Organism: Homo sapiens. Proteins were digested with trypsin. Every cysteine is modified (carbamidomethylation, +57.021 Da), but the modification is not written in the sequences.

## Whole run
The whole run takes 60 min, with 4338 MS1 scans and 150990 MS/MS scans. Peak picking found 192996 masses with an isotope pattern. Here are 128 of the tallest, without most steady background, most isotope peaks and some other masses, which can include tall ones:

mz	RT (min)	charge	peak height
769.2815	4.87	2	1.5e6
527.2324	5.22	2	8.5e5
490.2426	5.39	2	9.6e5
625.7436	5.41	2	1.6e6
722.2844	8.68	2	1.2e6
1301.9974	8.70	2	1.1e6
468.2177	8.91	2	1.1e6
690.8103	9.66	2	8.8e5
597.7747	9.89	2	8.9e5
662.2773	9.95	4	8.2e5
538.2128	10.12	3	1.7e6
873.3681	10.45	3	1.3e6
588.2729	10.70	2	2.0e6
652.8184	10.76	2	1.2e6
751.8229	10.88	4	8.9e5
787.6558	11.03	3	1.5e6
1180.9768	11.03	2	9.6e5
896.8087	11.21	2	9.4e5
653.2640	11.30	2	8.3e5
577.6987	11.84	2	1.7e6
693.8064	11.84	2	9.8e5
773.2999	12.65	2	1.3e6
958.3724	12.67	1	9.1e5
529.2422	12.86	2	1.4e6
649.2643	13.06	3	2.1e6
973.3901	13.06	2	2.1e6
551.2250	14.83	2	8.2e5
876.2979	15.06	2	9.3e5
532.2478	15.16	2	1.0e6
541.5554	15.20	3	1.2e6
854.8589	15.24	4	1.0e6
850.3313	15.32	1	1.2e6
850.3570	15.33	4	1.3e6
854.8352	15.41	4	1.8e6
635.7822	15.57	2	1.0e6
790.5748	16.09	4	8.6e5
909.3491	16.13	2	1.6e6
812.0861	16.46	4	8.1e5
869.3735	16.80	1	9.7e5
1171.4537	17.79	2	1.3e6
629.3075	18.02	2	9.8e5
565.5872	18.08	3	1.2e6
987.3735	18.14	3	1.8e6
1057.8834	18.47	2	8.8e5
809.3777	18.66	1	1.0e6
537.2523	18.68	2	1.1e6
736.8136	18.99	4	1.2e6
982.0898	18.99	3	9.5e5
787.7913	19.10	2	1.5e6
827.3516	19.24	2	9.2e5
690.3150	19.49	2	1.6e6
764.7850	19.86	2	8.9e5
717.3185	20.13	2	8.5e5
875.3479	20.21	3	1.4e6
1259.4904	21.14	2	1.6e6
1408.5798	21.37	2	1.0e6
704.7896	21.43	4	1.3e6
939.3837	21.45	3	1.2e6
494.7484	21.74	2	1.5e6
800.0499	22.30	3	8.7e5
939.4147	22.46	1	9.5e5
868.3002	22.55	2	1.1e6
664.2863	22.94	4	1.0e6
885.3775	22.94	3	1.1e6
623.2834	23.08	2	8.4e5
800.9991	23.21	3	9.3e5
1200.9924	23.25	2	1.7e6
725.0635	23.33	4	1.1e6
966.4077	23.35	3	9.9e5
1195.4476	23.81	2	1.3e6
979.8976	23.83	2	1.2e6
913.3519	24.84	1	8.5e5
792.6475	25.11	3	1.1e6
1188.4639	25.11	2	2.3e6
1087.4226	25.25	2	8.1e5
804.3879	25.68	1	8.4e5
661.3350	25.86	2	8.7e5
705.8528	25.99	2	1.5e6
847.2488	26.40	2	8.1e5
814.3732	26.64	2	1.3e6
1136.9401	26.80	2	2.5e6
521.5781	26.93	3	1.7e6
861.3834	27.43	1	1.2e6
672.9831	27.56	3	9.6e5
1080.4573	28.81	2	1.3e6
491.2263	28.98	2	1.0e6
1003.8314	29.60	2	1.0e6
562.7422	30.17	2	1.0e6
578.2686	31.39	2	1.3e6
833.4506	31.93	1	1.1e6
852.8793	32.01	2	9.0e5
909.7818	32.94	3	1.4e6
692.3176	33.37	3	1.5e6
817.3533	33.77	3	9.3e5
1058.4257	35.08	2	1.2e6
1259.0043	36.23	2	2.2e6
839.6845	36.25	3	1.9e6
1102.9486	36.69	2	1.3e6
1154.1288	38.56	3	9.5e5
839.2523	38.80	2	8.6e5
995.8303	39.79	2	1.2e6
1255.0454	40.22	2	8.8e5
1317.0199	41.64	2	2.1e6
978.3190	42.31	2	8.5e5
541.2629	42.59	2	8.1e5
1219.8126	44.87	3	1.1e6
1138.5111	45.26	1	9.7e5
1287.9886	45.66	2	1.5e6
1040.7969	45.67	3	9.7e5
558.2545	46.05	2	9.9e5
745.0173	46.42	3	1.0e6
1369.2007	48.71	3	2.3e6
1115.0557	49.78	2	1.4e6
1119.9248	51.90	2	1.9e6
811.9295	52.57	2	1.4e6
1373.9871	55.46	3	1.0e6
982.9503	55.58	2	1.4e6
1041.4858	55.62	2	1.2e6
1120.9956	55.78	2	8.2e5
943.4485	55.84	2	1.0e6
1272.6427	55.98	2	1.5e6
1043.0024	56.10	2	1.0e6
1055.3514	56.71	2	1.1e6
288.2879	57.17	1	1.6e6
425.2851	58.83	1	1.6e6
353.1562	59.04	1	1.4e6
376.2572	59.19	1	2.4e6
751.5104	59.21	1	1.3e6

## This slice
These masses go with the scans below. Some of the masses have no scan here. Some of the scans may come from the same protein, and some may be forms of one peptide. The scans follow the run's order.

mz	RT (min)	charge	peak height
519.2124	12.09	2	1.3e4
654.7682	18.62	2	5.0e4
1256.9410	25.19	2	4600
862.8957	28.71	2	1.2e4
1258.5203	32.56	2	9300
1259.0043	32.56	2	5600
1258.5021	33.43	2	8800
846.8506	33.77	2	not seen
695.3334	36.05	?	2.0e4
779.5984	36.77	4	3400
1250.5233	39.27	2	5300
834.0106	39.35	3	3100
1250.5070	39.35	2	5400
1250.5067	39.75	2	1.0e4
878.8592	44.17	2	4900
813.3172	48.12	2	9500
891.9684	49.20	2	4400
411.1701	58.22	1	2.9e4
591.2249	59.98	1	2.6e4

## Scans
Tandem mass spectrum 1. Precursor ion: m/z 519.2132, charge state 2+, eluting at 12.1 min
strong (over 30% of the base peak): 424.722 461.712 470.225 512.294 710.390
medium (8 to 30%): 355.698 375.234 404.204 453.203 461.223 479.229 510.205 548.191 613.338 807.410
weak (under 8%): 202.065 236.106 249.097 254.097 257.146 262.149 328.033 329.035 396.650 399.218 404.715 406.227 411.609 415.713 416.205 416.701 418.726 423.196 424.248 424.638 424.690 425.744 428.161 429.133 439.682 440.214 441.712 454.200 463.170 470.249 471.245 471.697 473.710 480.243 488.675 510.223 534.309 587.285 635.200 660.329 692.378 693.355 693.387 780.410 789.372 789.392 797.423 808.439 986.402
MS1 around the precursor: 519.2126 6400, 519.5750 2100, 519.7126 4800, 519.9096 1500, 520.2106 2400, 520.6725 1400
Putative peptide: CS(ph)PTHISR
Match confidence: 0.99
From: Phospholipid-transporting ATPase IF (ATP11B, Q9Y2G3)
Peak labels: y2 = 262.149; b2 = 328.033; y6^2+ = 355.698; y3 = 375.234; b4-98 = 428.161; prec-98^2+ = 470.225; prec-18^2+ = 510.205; y4 = 512.294; y5 = 613.338; y6-18 = 692.378; y6-17 = 693.355; y6 = 710.390

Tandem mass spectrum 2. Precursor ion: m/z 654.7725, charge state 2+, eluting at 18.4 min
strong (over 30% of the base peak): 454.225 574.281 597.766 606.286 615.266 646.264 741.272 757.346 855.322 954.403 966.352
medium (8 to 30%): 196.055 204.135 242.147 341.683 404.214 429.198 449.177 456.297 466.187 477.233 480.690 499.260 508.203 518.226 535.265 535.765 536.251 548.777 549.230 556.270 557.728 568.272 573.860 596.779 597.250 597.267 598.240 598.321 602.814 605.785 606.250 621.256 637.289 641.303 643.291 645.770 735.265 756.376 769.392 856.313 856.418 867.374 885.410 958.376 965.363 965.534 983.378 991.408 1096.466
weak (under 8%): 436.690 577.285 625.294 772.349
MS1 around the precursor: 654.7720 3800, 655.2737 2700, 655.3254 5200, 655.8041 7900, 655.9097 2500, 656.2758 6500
Putative peptide: DPLQNS(ph)PGSEGK
Match confidence: 0.99
From: Protein Jade-1 (JADE1, Q6IE81)
Peak labels: y2 = 204.135; int(LQ) = 242.147; b4 = 454.225; y5 = 477.233; y6-18 = 556.270; b5 = 568.272; y6 = 574.281; y11^2+ = 597.267; prec-98^2+ = 605.785; b6-98 = 637.289; prec-18^2+ = 645.770; prec-17^2+ = 646.264; b6 = 735.265; y7 = 741.272; y8-98 = 757.346; y8 = 855.322; y9-98 = 885.410; b9-18 = 958.376; y9-18 = 965.363; y9-17 = 966.352; y9 = 983.378; y10 = 1096.466

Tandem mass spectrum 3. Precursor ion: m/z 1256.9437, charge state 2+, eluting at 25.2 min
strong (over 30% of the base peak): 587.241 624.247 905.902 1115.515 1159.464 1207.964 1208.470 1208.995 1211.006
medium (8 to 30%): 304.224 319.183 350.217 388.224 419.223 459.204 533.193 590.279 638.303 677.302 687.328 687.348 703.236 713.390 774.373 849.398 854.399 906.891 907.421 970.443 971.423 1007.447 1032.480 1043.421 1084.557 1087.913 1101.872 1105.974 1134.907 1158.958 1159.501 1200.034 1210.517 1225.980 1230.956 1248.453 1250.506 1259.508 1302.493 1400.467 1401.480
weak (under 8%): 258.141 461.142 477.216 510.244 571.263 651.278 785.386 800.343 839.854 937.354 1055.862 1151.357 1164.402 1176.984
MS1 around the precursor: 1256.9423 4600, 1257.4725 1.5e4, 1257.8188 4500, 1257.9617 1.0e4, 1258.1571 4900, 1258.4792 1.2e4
Putative peptide: VLHCQFS(ph)DNS(ph)DDEESEGQEK
Match confidence: 0.80
Could also be: VLHCQFS(ph)DNSDDEES(ph)EGQEK (0.05)
These differ only in where the modification sits.
From: Kinesin-like protein KIF27 (KIF27, Q86VH2)
Peak labels for the first candidate: y2-18 = 258.141; b3 = 350.217; b4 = 510.244; y5 = 590.279; b5 = 638.303; y6 = 677.302; b6 = 785.386; b7-98 = 854.399; y18-98^2+ = 1101.872; b19-98^2+ = 1134.907; b9-17 = 1164.402; prec-98^2+ = 1207.964; prec-17^2+ = 1248.453

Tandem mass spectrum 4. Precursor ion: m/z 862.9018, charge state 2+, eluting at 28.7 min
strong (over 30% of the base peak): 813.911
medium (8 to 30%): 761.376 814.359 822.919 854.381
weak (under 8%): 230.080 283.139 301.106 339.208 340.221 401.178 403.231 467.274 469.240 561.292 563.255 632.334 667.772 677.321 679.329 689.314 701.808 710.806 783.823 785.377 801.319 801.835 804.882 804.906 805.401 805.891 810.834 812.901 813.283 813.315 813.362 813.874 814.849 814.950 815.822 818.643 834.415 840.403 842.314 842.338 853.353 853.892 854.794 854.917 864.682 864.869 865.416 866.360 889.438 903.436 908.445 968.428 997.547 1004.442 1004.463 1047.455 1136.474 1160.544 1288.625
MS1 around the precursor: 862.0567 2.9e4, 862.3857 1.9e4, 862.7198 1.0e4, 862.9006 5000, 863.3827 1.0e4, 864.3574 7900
Putative peptide: RLS(ph)QIGVENTEENR
Match confidence: 0.90
From: Fructose-bisphosphate aldolase C (ALDOC, P09972)
Peak labels: b3-98 = 339.208; y3-17 = 401.178; b4-98 = 467.274; y12-98^2+ = 679.329; prec-98^2+ = 813.911; b7 = 834.415; prec-18^2+ = 853.892; prec-17^2+ = 854.381; y9 = 1047.455; y10 = 1160.544; y11 = 1288.625

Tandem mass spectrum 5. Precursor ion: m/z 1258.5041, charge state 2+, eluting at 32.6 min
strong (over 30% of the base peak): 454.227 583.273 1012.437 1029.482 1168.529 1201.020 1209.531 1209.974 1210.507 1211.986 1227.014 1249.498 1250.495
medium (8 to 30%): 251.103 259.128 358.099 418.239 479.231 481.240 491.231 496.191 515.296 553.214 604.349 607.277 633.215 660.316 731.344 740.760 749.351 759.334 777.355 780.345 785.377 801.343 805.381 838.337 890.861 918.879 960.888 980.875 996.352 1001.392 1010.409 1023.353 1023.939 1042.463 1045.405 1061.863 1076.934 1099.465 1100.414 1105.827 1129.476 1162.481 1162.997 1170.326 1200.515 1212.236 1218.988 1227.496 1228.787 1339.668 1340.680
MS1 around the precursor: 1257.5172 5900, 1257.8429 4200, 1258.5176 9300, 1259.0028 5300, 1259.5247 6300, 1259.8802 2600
Putative peptide: SYIGSNHS(ph)SLGSM(ox)SPSNMEGYSK
Match confidence: 0.40
Could also be: SYIGSNHSS(ph)LGSM(ox)SPSNMEGYSK (0.30); SYIGSNHSSLGS(ph)M(ox)SPSNMEGYSK (0.15)
These differ only in where the modification sits.
From: Coxsackievirus and adenovirus receptor (CXADR, P78310)
Peak labels for the first candidate: b2 = 251.103; y4 = 454.227; y5 = 583.273; a7 = 731.344; b7 = 759.334; b9-17 = 996.352; y9 = 1012.437; y20^2+ = 1076.934; y10 = 1099.465; prec-98^2+ = 1209.531; prec-18^2+ = 1249.498

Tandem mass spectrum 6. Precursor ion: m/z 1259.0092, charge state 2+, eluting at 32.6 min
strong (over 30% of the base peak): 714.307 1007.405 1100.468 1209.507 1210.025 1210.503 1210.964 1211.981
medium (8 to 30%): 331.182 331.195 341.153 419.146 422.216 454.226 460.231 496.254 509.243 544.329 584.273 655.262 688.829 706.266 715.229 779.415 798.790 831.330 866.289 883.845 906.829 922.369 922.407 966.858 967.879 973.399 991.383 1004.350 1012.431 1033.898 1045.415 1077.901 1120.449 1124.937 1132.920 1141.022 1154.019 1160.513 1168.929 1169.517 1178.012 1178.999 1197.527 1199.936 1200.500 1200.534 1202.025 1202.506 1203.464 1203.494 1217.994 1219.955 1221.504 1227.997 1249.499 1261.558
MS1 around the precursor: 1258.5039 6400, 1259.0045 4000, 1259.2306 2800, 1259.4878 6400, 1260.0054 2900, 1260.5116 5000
Putative peptide: S(ph)YIGSNHSSLGSM(ox)SPSNMEGYSK with an M+1 precursor
Match confidence: 0.30
From: Coxsackievirus and adenovirus receptor (CXADR, P78310), if the peptide is right
Peak labels: y4 = 454.226; y6 = 714.307; y9 = 1012.431; b21-18^2+ = 1132.920; prec-98^2+ = 1209.507; prec-18^2+ = 1249.499

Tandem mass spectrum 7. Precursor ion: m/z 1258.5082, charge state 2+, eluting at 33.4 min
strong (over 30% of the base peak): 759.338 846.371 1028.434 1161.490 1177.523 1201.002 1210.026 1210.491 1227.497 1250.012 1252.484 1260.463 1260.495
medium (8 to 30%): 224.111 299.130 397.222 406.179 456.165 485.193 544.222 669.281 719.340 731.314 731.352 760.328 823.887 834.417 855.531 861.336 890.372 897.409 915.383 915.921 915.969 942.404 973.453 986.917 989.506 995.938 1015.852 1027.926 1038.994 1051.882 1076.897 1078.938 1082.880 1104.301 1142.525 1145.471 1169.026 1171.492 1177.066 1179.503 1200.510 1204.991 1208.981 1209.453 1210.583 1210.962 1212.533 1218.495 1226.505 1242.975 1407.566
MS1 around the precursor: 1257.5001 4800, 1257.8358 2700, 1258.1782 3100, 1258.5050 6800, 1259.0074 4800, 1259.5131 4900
Putative peptide: SYIGSNHSS(ph)LGSMSPSNM(ox)EGYSK
Match confidence: 0.30
Could also be: SYIGSNHSSLGSMS(ph)PSNM(ox)EGYSK (0.15); SYIGSNHSSLGS(ph)MSPSNM(ox)EGYSK (0.10)
These differ only in where the modification sits.
From: Coxsackievirus and adenovirus receptor (CXADR, P78310), if the peptide is right
Peak labels for the first candidate: a7 = 731.352; b7 = 759.338; b8 = 846.371; b9-98 = 915.383; y20-98^2+ = 1027.926; y9 = 1028.434; b20-17^2+ = 1051.882; prec-64^2+ = 1226.505; prec-17^2+ = 1250.012; b12-18 = 1252.484

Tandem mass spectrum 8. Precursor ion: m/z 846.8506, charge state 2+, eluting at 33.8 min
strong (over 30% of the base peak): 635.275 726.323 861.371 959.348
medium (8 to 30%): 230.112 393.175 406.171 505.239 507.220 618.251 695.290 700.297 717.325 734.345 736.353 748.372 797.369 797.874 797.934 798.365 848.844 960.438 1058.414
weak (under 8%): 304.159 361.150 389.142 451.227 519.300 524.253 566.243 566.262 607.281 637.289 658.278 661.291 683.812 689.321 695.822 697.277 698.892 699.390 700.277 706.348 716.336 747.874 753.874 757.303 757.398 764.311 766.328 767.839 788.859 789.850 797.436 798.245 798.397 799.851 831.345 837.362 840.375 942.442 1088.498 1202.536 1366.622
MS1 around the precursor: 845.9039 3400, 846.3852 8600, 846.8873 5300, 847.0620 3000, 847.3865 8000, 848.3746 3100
Putative peptide: TQYNQVPS(ph)EDFER
Match confidence: 0.99
From: Coxsackievirus and adenovirus receptor (CXADR, P78310)
Peak labels: b2 = 230.112; y2 = 304.159; b3 = 393.175; int(QYN) = 406.171; y3 = 451.227; int(YNQV) = 505.239; b4 = 507.220; a5 = 607.281; b5-17 = 618.251; b5 = 635.275; y5 = 695.290; a6 = 706.348; b6-18 = 716.336; b6-17 = 717.325; b6 = 734.345; y6-98 = 764.311; y7-98 = 861.371; y7 = 959.348; y8-98 = 960.438; y8 = 1058.414; y9-98 = 1088.498; y10-98 = 1202.536

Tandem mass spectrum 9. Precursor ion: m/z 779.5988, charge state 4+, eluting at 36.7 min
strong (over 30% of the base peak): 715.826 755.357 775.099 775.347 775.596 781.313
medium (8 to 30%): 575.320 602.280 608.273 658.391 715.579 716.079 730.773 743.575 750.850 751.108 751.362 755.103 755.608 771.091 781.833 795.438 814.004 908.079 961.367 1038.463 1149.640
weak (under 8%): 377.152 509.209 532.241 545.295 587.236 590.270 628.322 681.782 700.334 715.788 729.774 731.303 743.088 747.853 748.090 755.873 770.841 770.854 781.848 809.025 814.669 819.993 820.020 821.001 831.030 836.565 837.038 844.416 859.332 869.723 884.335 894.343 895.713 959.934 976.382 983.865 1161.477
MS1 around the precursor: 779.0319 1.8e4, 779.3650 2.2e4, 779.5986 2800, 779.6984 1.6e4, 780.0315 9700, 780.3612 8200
Putative peptide: EQHNVS(ph)PRDSAEGNDSYPSGIHLELQR
Match confidence: 0.70
Could also be: EQHNVSPRDS(ph)AEGNDSYPSGIHLELQR (0.15)
These differ only in where the modification sits.
From: Sulfate transporter (SLC26A2, P50443)
Peak labels for the first candidate: b3-18 = 377.152; b4 = 509.209; y4 = 545.295; y10^2+ = 575.320; b5-18 = 590.270; b11-98^2+ = 602.280; b5 = 608.273; y5 = 658.391; b12^2+ = 715.788; prec-98^4+ = 755.103; prec-98^4+ iso1 = 755.357; prec-98^4+ iso2 = 755.608; prec-18^4+ = 775.099; prec-17^4+ = 775.347; prec-17^4+ iso1 = 775.596; y6 = 795.438; b22^3+ = 820.020; y23^3+ = 869.723; b17^2+ = 983.865; y10 = 1149.640

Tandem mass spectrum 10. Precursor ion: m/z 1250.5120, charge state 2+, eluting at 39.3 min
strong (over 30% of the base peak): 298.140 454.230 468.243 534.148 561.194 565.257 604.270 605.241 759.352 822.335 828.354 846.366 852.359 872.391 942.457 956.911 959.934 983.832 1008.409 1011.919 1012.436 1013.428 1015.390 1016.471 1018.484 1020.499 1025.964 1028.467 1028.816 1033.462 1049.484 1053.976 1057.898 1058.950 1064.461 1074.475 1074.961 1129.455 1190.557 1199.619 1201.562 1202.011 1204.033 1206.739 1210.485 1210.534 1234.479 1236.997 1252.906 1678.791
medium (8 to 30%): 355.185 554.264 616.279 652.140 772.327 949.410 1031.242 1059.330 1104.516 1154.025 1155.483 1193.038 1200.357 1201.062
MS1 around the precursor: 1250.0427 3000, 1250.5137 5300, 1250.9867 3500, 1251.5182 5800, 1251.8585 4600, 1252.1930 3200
Putative peptide: SYIGSNHSSLGSMS(ph)PSNMEGYSK
Match confidence: 0.45
Could also be: S(ph)YIGSNHSSLGSMSPSNMEGYSK (0.25); SYIGSNHSS(ph)LGSMSPSNMEGYSK (0.10); SYIGSNHSSLGS(ph)MSPSNMEGYSK (0.05)
These differ only in where the modification sits.
From: Coxsackievirus and adenovirus receptor (CXADR, P78310)
Peak labels for the first candidate: y4 = 454.230; y5-18 = 565.257; b6-18 = 604.270; b7 = 759.352; y7 = 828.354; b8 = 846.366; y9 = 1012.436; b19-17^2+ = 1015.390; b10-18 = 1028.467; b12 = 1190.557

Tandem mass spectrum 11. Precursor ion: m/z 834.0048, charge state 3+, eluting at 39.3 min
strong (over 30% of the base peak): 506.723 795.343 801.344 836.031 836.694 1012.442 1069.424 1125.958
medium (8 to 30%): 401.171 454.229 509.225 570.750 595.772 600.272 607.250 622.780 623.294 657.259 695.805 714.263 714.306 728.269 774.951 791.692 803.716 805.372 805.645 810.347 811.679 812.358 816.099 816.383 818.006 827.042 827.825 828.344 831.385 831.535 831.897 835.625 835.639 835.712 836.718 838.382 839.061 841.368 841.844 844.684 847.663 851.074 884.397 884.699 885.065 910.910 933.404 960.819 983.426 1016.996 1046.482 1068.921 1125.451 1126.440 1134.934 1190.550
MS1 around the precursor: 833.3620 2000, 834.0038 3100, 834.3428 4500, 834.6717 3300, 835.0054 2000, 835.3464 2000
Putative peptide: SYIGSNHSSLGSMS(ph)PSNMEGYSK
Match confidence: 0.85
From: Coxsackievirus and adenovirus receptor (CXADR, P78310)
Peak labels: y4 = 454.229; y9^2+ = 506.723; b12^2+ = 595.772; b14-98^2+ = 695.805; y6 = 714.306; prec-98^3+ = 801.344; y7-18 = 810.347; y15^2+ = 827.825; y7 = 828.344; b9 = 933.404; y9 = 1012.442; b10 = 1046.482; y20^2+ = 1068.921; y20^2+ iso1 = 1069.424; y21^2+ = 1125.451; y21^2+ iso1 = 1125.958; b12 = 1190.550

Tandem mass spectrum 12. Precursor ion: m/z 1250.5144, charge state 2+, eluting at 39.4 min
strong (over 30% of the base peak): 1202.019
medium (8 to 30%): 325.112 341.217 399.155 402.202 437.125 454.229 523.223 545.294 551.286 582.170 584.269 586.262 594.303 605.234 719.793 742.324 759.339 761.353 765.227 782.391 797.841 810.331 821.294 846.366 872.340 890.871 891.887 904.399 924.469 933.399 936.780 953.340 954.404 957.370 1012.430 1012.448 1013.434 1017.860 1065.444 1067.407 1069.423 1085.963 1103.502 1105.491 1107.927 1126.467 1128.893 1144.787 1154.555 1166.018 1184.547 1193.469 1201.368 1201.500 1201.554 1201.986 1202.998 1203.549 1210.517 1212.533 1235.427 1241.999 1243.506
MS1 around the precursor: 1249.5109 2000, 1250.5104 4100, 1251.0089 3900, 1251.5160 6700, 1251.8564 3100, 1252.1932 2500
Same neutral mass as scan 11, at another charge and at about the same time. Shared peaks include scan 11's b9, y4 and y9.
Putative peptide: SYIGSNHSSLGSMS(ph)PSNMEGYSK
Match confidence: 0.65
Could also be: SYIGSNHSSLGS(ph)MSPSNMEGYSK (0.25)
These differ only in where the modification sits.
From: Coxsackievirus and adenovirus receptor (CXADR, P78310)
Peak labels for the first candidate: y4 = 454.229; b7-17 = 742.324; b7 = 759.339; y7-18 = 810.331; b8 = 846.366; y17-98^2+ = 890.871; b9 = 933.399; y9 = 1012.448; b11 = 1103.502; prec-98^2+ = 1201.500; prec-17^2+ = 1241.999

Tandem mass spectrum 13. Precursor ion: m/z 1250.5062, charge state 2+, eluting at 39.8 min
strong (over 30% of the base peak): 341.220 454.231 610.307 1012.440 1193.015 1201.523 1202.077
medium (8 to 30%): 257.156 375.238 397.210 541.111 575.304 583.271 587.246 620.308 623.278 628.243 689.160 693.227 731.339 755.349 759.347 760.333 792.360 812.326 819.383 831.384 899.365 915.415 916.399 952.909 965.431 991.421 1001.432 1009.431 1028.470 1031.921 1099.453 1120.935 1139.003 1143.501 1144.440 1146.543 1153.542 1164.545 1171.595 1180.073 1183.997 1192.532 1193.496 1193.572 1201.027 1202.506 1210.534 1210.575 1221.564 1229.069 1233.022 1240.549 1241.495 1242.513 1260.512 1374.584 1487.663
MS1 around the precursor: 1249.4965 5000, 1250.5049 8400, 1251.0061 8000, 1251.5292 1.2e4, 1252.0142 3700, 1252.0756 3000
Putative peptide: SYIGSNHS(ph)SLGSMSPSNMEGYSK
Match confidence: 0.40
Could also be: SYIGSNHSS(ph)LGSMSPSNMEGYSK (0.35); S(ph)YIGSNHSSLGSMSPSNMEGYSK (0.10)
These differ only in where the modification sits.
From: Coxsackievirus and adenovirus receptor (CXADR, P78310)
Peak labels for the first candidate: y3 = 397.210; y4 = 454.231; y5 = 583.271; b7 = 759.347; y19-98^2+ = 991.421; y9 = 1012.440; b10-98 = 1028.470; y10 = 1099.453; prec-98^2+ = 1201.523; prec-18^2+ = 1241.495; y13 = 1374.584; y14 = 1487.663

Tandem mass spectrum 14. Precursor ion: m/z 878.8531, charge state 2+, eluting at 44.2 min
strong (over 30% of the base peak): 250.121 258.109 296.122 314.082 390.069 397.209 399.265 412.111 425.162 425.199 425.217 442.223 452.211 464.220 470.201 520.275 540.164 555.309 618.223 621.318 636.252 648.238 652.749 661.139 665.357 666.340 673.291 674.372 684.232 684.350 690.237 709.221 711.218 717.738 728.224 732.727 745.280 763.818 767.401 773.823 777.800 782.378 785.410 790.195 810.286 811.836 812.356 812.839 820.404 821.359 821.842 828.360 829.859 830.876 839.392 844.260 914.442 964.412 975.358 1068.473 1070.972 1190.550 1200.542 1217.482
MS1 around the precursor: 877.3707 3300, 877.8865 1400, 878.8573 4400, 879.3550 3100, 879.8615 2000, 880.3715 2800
Putative peptide: QLAELETEDGMQES(ph)P
Match confidence: 0.90
Could also be: QLAELET(ph)EDGMQESP (0.10)
These differ only in where the modification sits.
From: Myotubularin-related protein 9 (MTMR9, Q96QG7)
Peak labels for the first candidate: y3 = 412.111; b4-17 = 425.199; b4 = 442.223; y4 = 540.164; b5 = 555.309; b6-18 = 666.340; b6 = 684.350; y6 = 728.224; y7-98 = 745.280; b7-18 = 767.401; b7 = 785.410; prec-98^2+ = 829.859; b8 = 914.442; y9-98 = 975.358; b10-18 = 1068.473; y11-98 = 1217.482

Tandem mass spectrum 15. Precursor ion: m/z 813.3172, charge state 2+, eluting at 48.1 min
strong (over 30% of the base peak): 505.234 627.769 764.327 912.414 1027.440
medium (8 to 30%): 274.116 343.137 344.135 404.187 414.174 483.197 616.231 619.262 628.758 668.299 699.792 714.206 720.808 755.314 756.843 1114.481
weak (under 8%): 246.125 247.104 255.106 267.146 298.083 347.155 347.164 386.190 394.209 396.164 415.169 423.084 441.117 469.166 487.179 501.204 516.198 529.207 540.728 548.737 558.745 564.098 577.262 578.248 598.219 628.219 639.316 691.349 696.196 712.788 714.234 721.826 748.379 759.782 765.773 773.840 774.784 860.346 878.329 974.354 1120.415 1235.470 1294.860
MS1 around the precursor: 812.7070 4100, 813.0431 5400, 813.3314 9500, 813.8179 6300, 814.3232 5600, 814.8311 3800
Putative peptide: SWS(ph)ASDPFYTNDR
Match confidence: 0.98
From: Phospholipid-transporting ATPase IF (ATP11B, Q9Y2G3)
Peak labels: a2 = 246.125; b2 = 274.116; b3-98 = 343.137; y3 = 404.187; b4-98 = 414.174; b3 = 441.117; b5-98 = 501.204; y4 = 505.234; y9-18^2+ = 548.737; b6-98 = 616.231; y11-98^2+ = 627.769; y5 = 668.299; b6-18 = 696.196; b6 = 714.206; y12-98^2+ = 720.808; prec-98^2+ = 764.327; b8-98 = 860.346; y7 = 912.414; y8 = 1027.440; y9 = 1114.481

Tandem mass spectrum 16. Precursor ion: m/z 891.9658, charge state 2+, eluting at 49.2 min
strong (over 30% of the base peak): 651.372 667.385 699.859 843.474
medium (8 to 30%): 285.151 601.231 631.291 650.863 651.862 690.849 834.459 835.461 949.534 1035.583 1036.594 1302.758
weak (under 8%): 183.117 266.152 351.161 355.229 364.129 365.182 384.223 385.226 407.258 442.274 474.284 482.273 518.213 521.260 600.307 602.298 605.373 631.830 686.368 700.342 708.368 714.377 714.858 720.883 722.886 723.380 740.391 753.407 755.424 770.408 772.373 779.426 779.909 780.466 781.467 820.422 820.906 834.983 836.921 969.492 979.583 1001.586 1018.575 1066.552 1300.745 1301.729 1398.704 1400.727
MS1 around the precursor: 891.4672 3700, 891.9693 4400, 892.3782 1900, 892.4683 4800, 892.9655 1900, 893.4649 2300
Putative peptide: GVQVPVS(ph)PGTIPQPVAR with an M+1 precursor
Match confidence: 0.70
From: Protein Jade-1 (JADE1, Q6IE81), if the peptide is right
Peak labels: b3 = 285.151; b4 = 384.223; y4 = 442.274; y13-98^2+ = 650.863; y6 = 667.385; y13-18^2+ = 690.849; y13^2+ = 699.859; y14-18^2+ = 740.391; y7 = 780.466; y7 iso1 = 781.467; y10-17 = 1018.575; y10 = 1035.583; y10 iso1 = 1036.594; y13-98 = 1300.745; y13 = 1398.704

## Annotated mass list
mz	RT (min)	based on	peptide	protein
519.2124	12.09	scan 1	CS(ph)PTHISR	ATP11B
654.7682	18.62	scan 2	DPLQNS(ph)PGSEGK	JADE1
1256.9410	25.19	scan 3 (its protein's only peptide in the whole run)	VLHCQFS(ph)DNS(ph)DDEESEGQEK (site uncertain)	KIF27 (rests on one peptide)
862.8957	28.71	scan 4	RLS(ph)QIGVENTEENR	ALDOC
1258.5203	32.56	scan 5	SYIGSNHS(ph)SLGSM(ox)SPSNMEGYSK (site uncertain)	CXADR
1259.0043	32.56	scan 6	S(ph)YIGSNHSSLGSM(ox)SPSNMEGYSK with an M+1 precursor (only a guess)	CXADR, if the peptide is right
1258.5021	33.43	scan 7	SYIGSNHSS(ph)LGSMSPSNM(ox)EGYSK (only a guess)	CXADR, if the peptide is right
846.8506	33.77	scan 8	TQYNQVPS(ph)EDFER	CXADR
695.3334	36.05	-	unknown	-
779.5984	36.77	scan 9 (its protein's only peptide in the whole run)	EQHNVS(ph)PRDSAEGNDSYPSGIHLELQR (site uncertain)	SLC26A2 (rests on one peptide)
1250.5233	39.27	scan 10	SYIGSNHSSLGSMS(ph)PSNMEGYSK (site uncertain)	CXADR
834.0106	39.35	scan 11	SYIGSNHSSLGSMS(ph)PSNMEGYSK	CXADR
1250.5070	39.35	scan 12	SYIGSNHSSLGSMS(ph)PSNMEGYSK (site uncertain)	CXADR
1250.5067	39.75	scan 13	SYIGSNHS(ph)SLGSMSPSNMEGYSK (site uncertain)	CXADR
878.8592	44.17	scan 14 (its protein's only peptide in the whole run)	QLAELETEDGMQES(ph)P (site uncertain)	MTMR9 (rests on one peptide)
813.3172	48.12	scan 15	SWS(ph)ASDPFYTNDR	ATP11B
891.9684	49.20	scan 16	GVQVPVS(ph)PGTIPQPVAR with an M+1 precursor (uncertain)	JADE1, if the peptide is right
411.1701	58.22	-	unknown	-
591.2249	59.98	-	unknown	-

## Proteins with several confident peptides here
- Scans 1 and 15: 2 peptides of Phospholipid-transporting ATPase IF (ATP11B, Q9Y2G3). These scans cover residues 1144-1164 of its 1177 residues.
- Scans 5, 8, 10, 11, 12 and 13: 2 peptides of Coxsackievirus and adenovirus receptor (CXADR, P78310). These scans cover residues 293-328 of its 365 residues. Scans 6 and 7 may belong here too.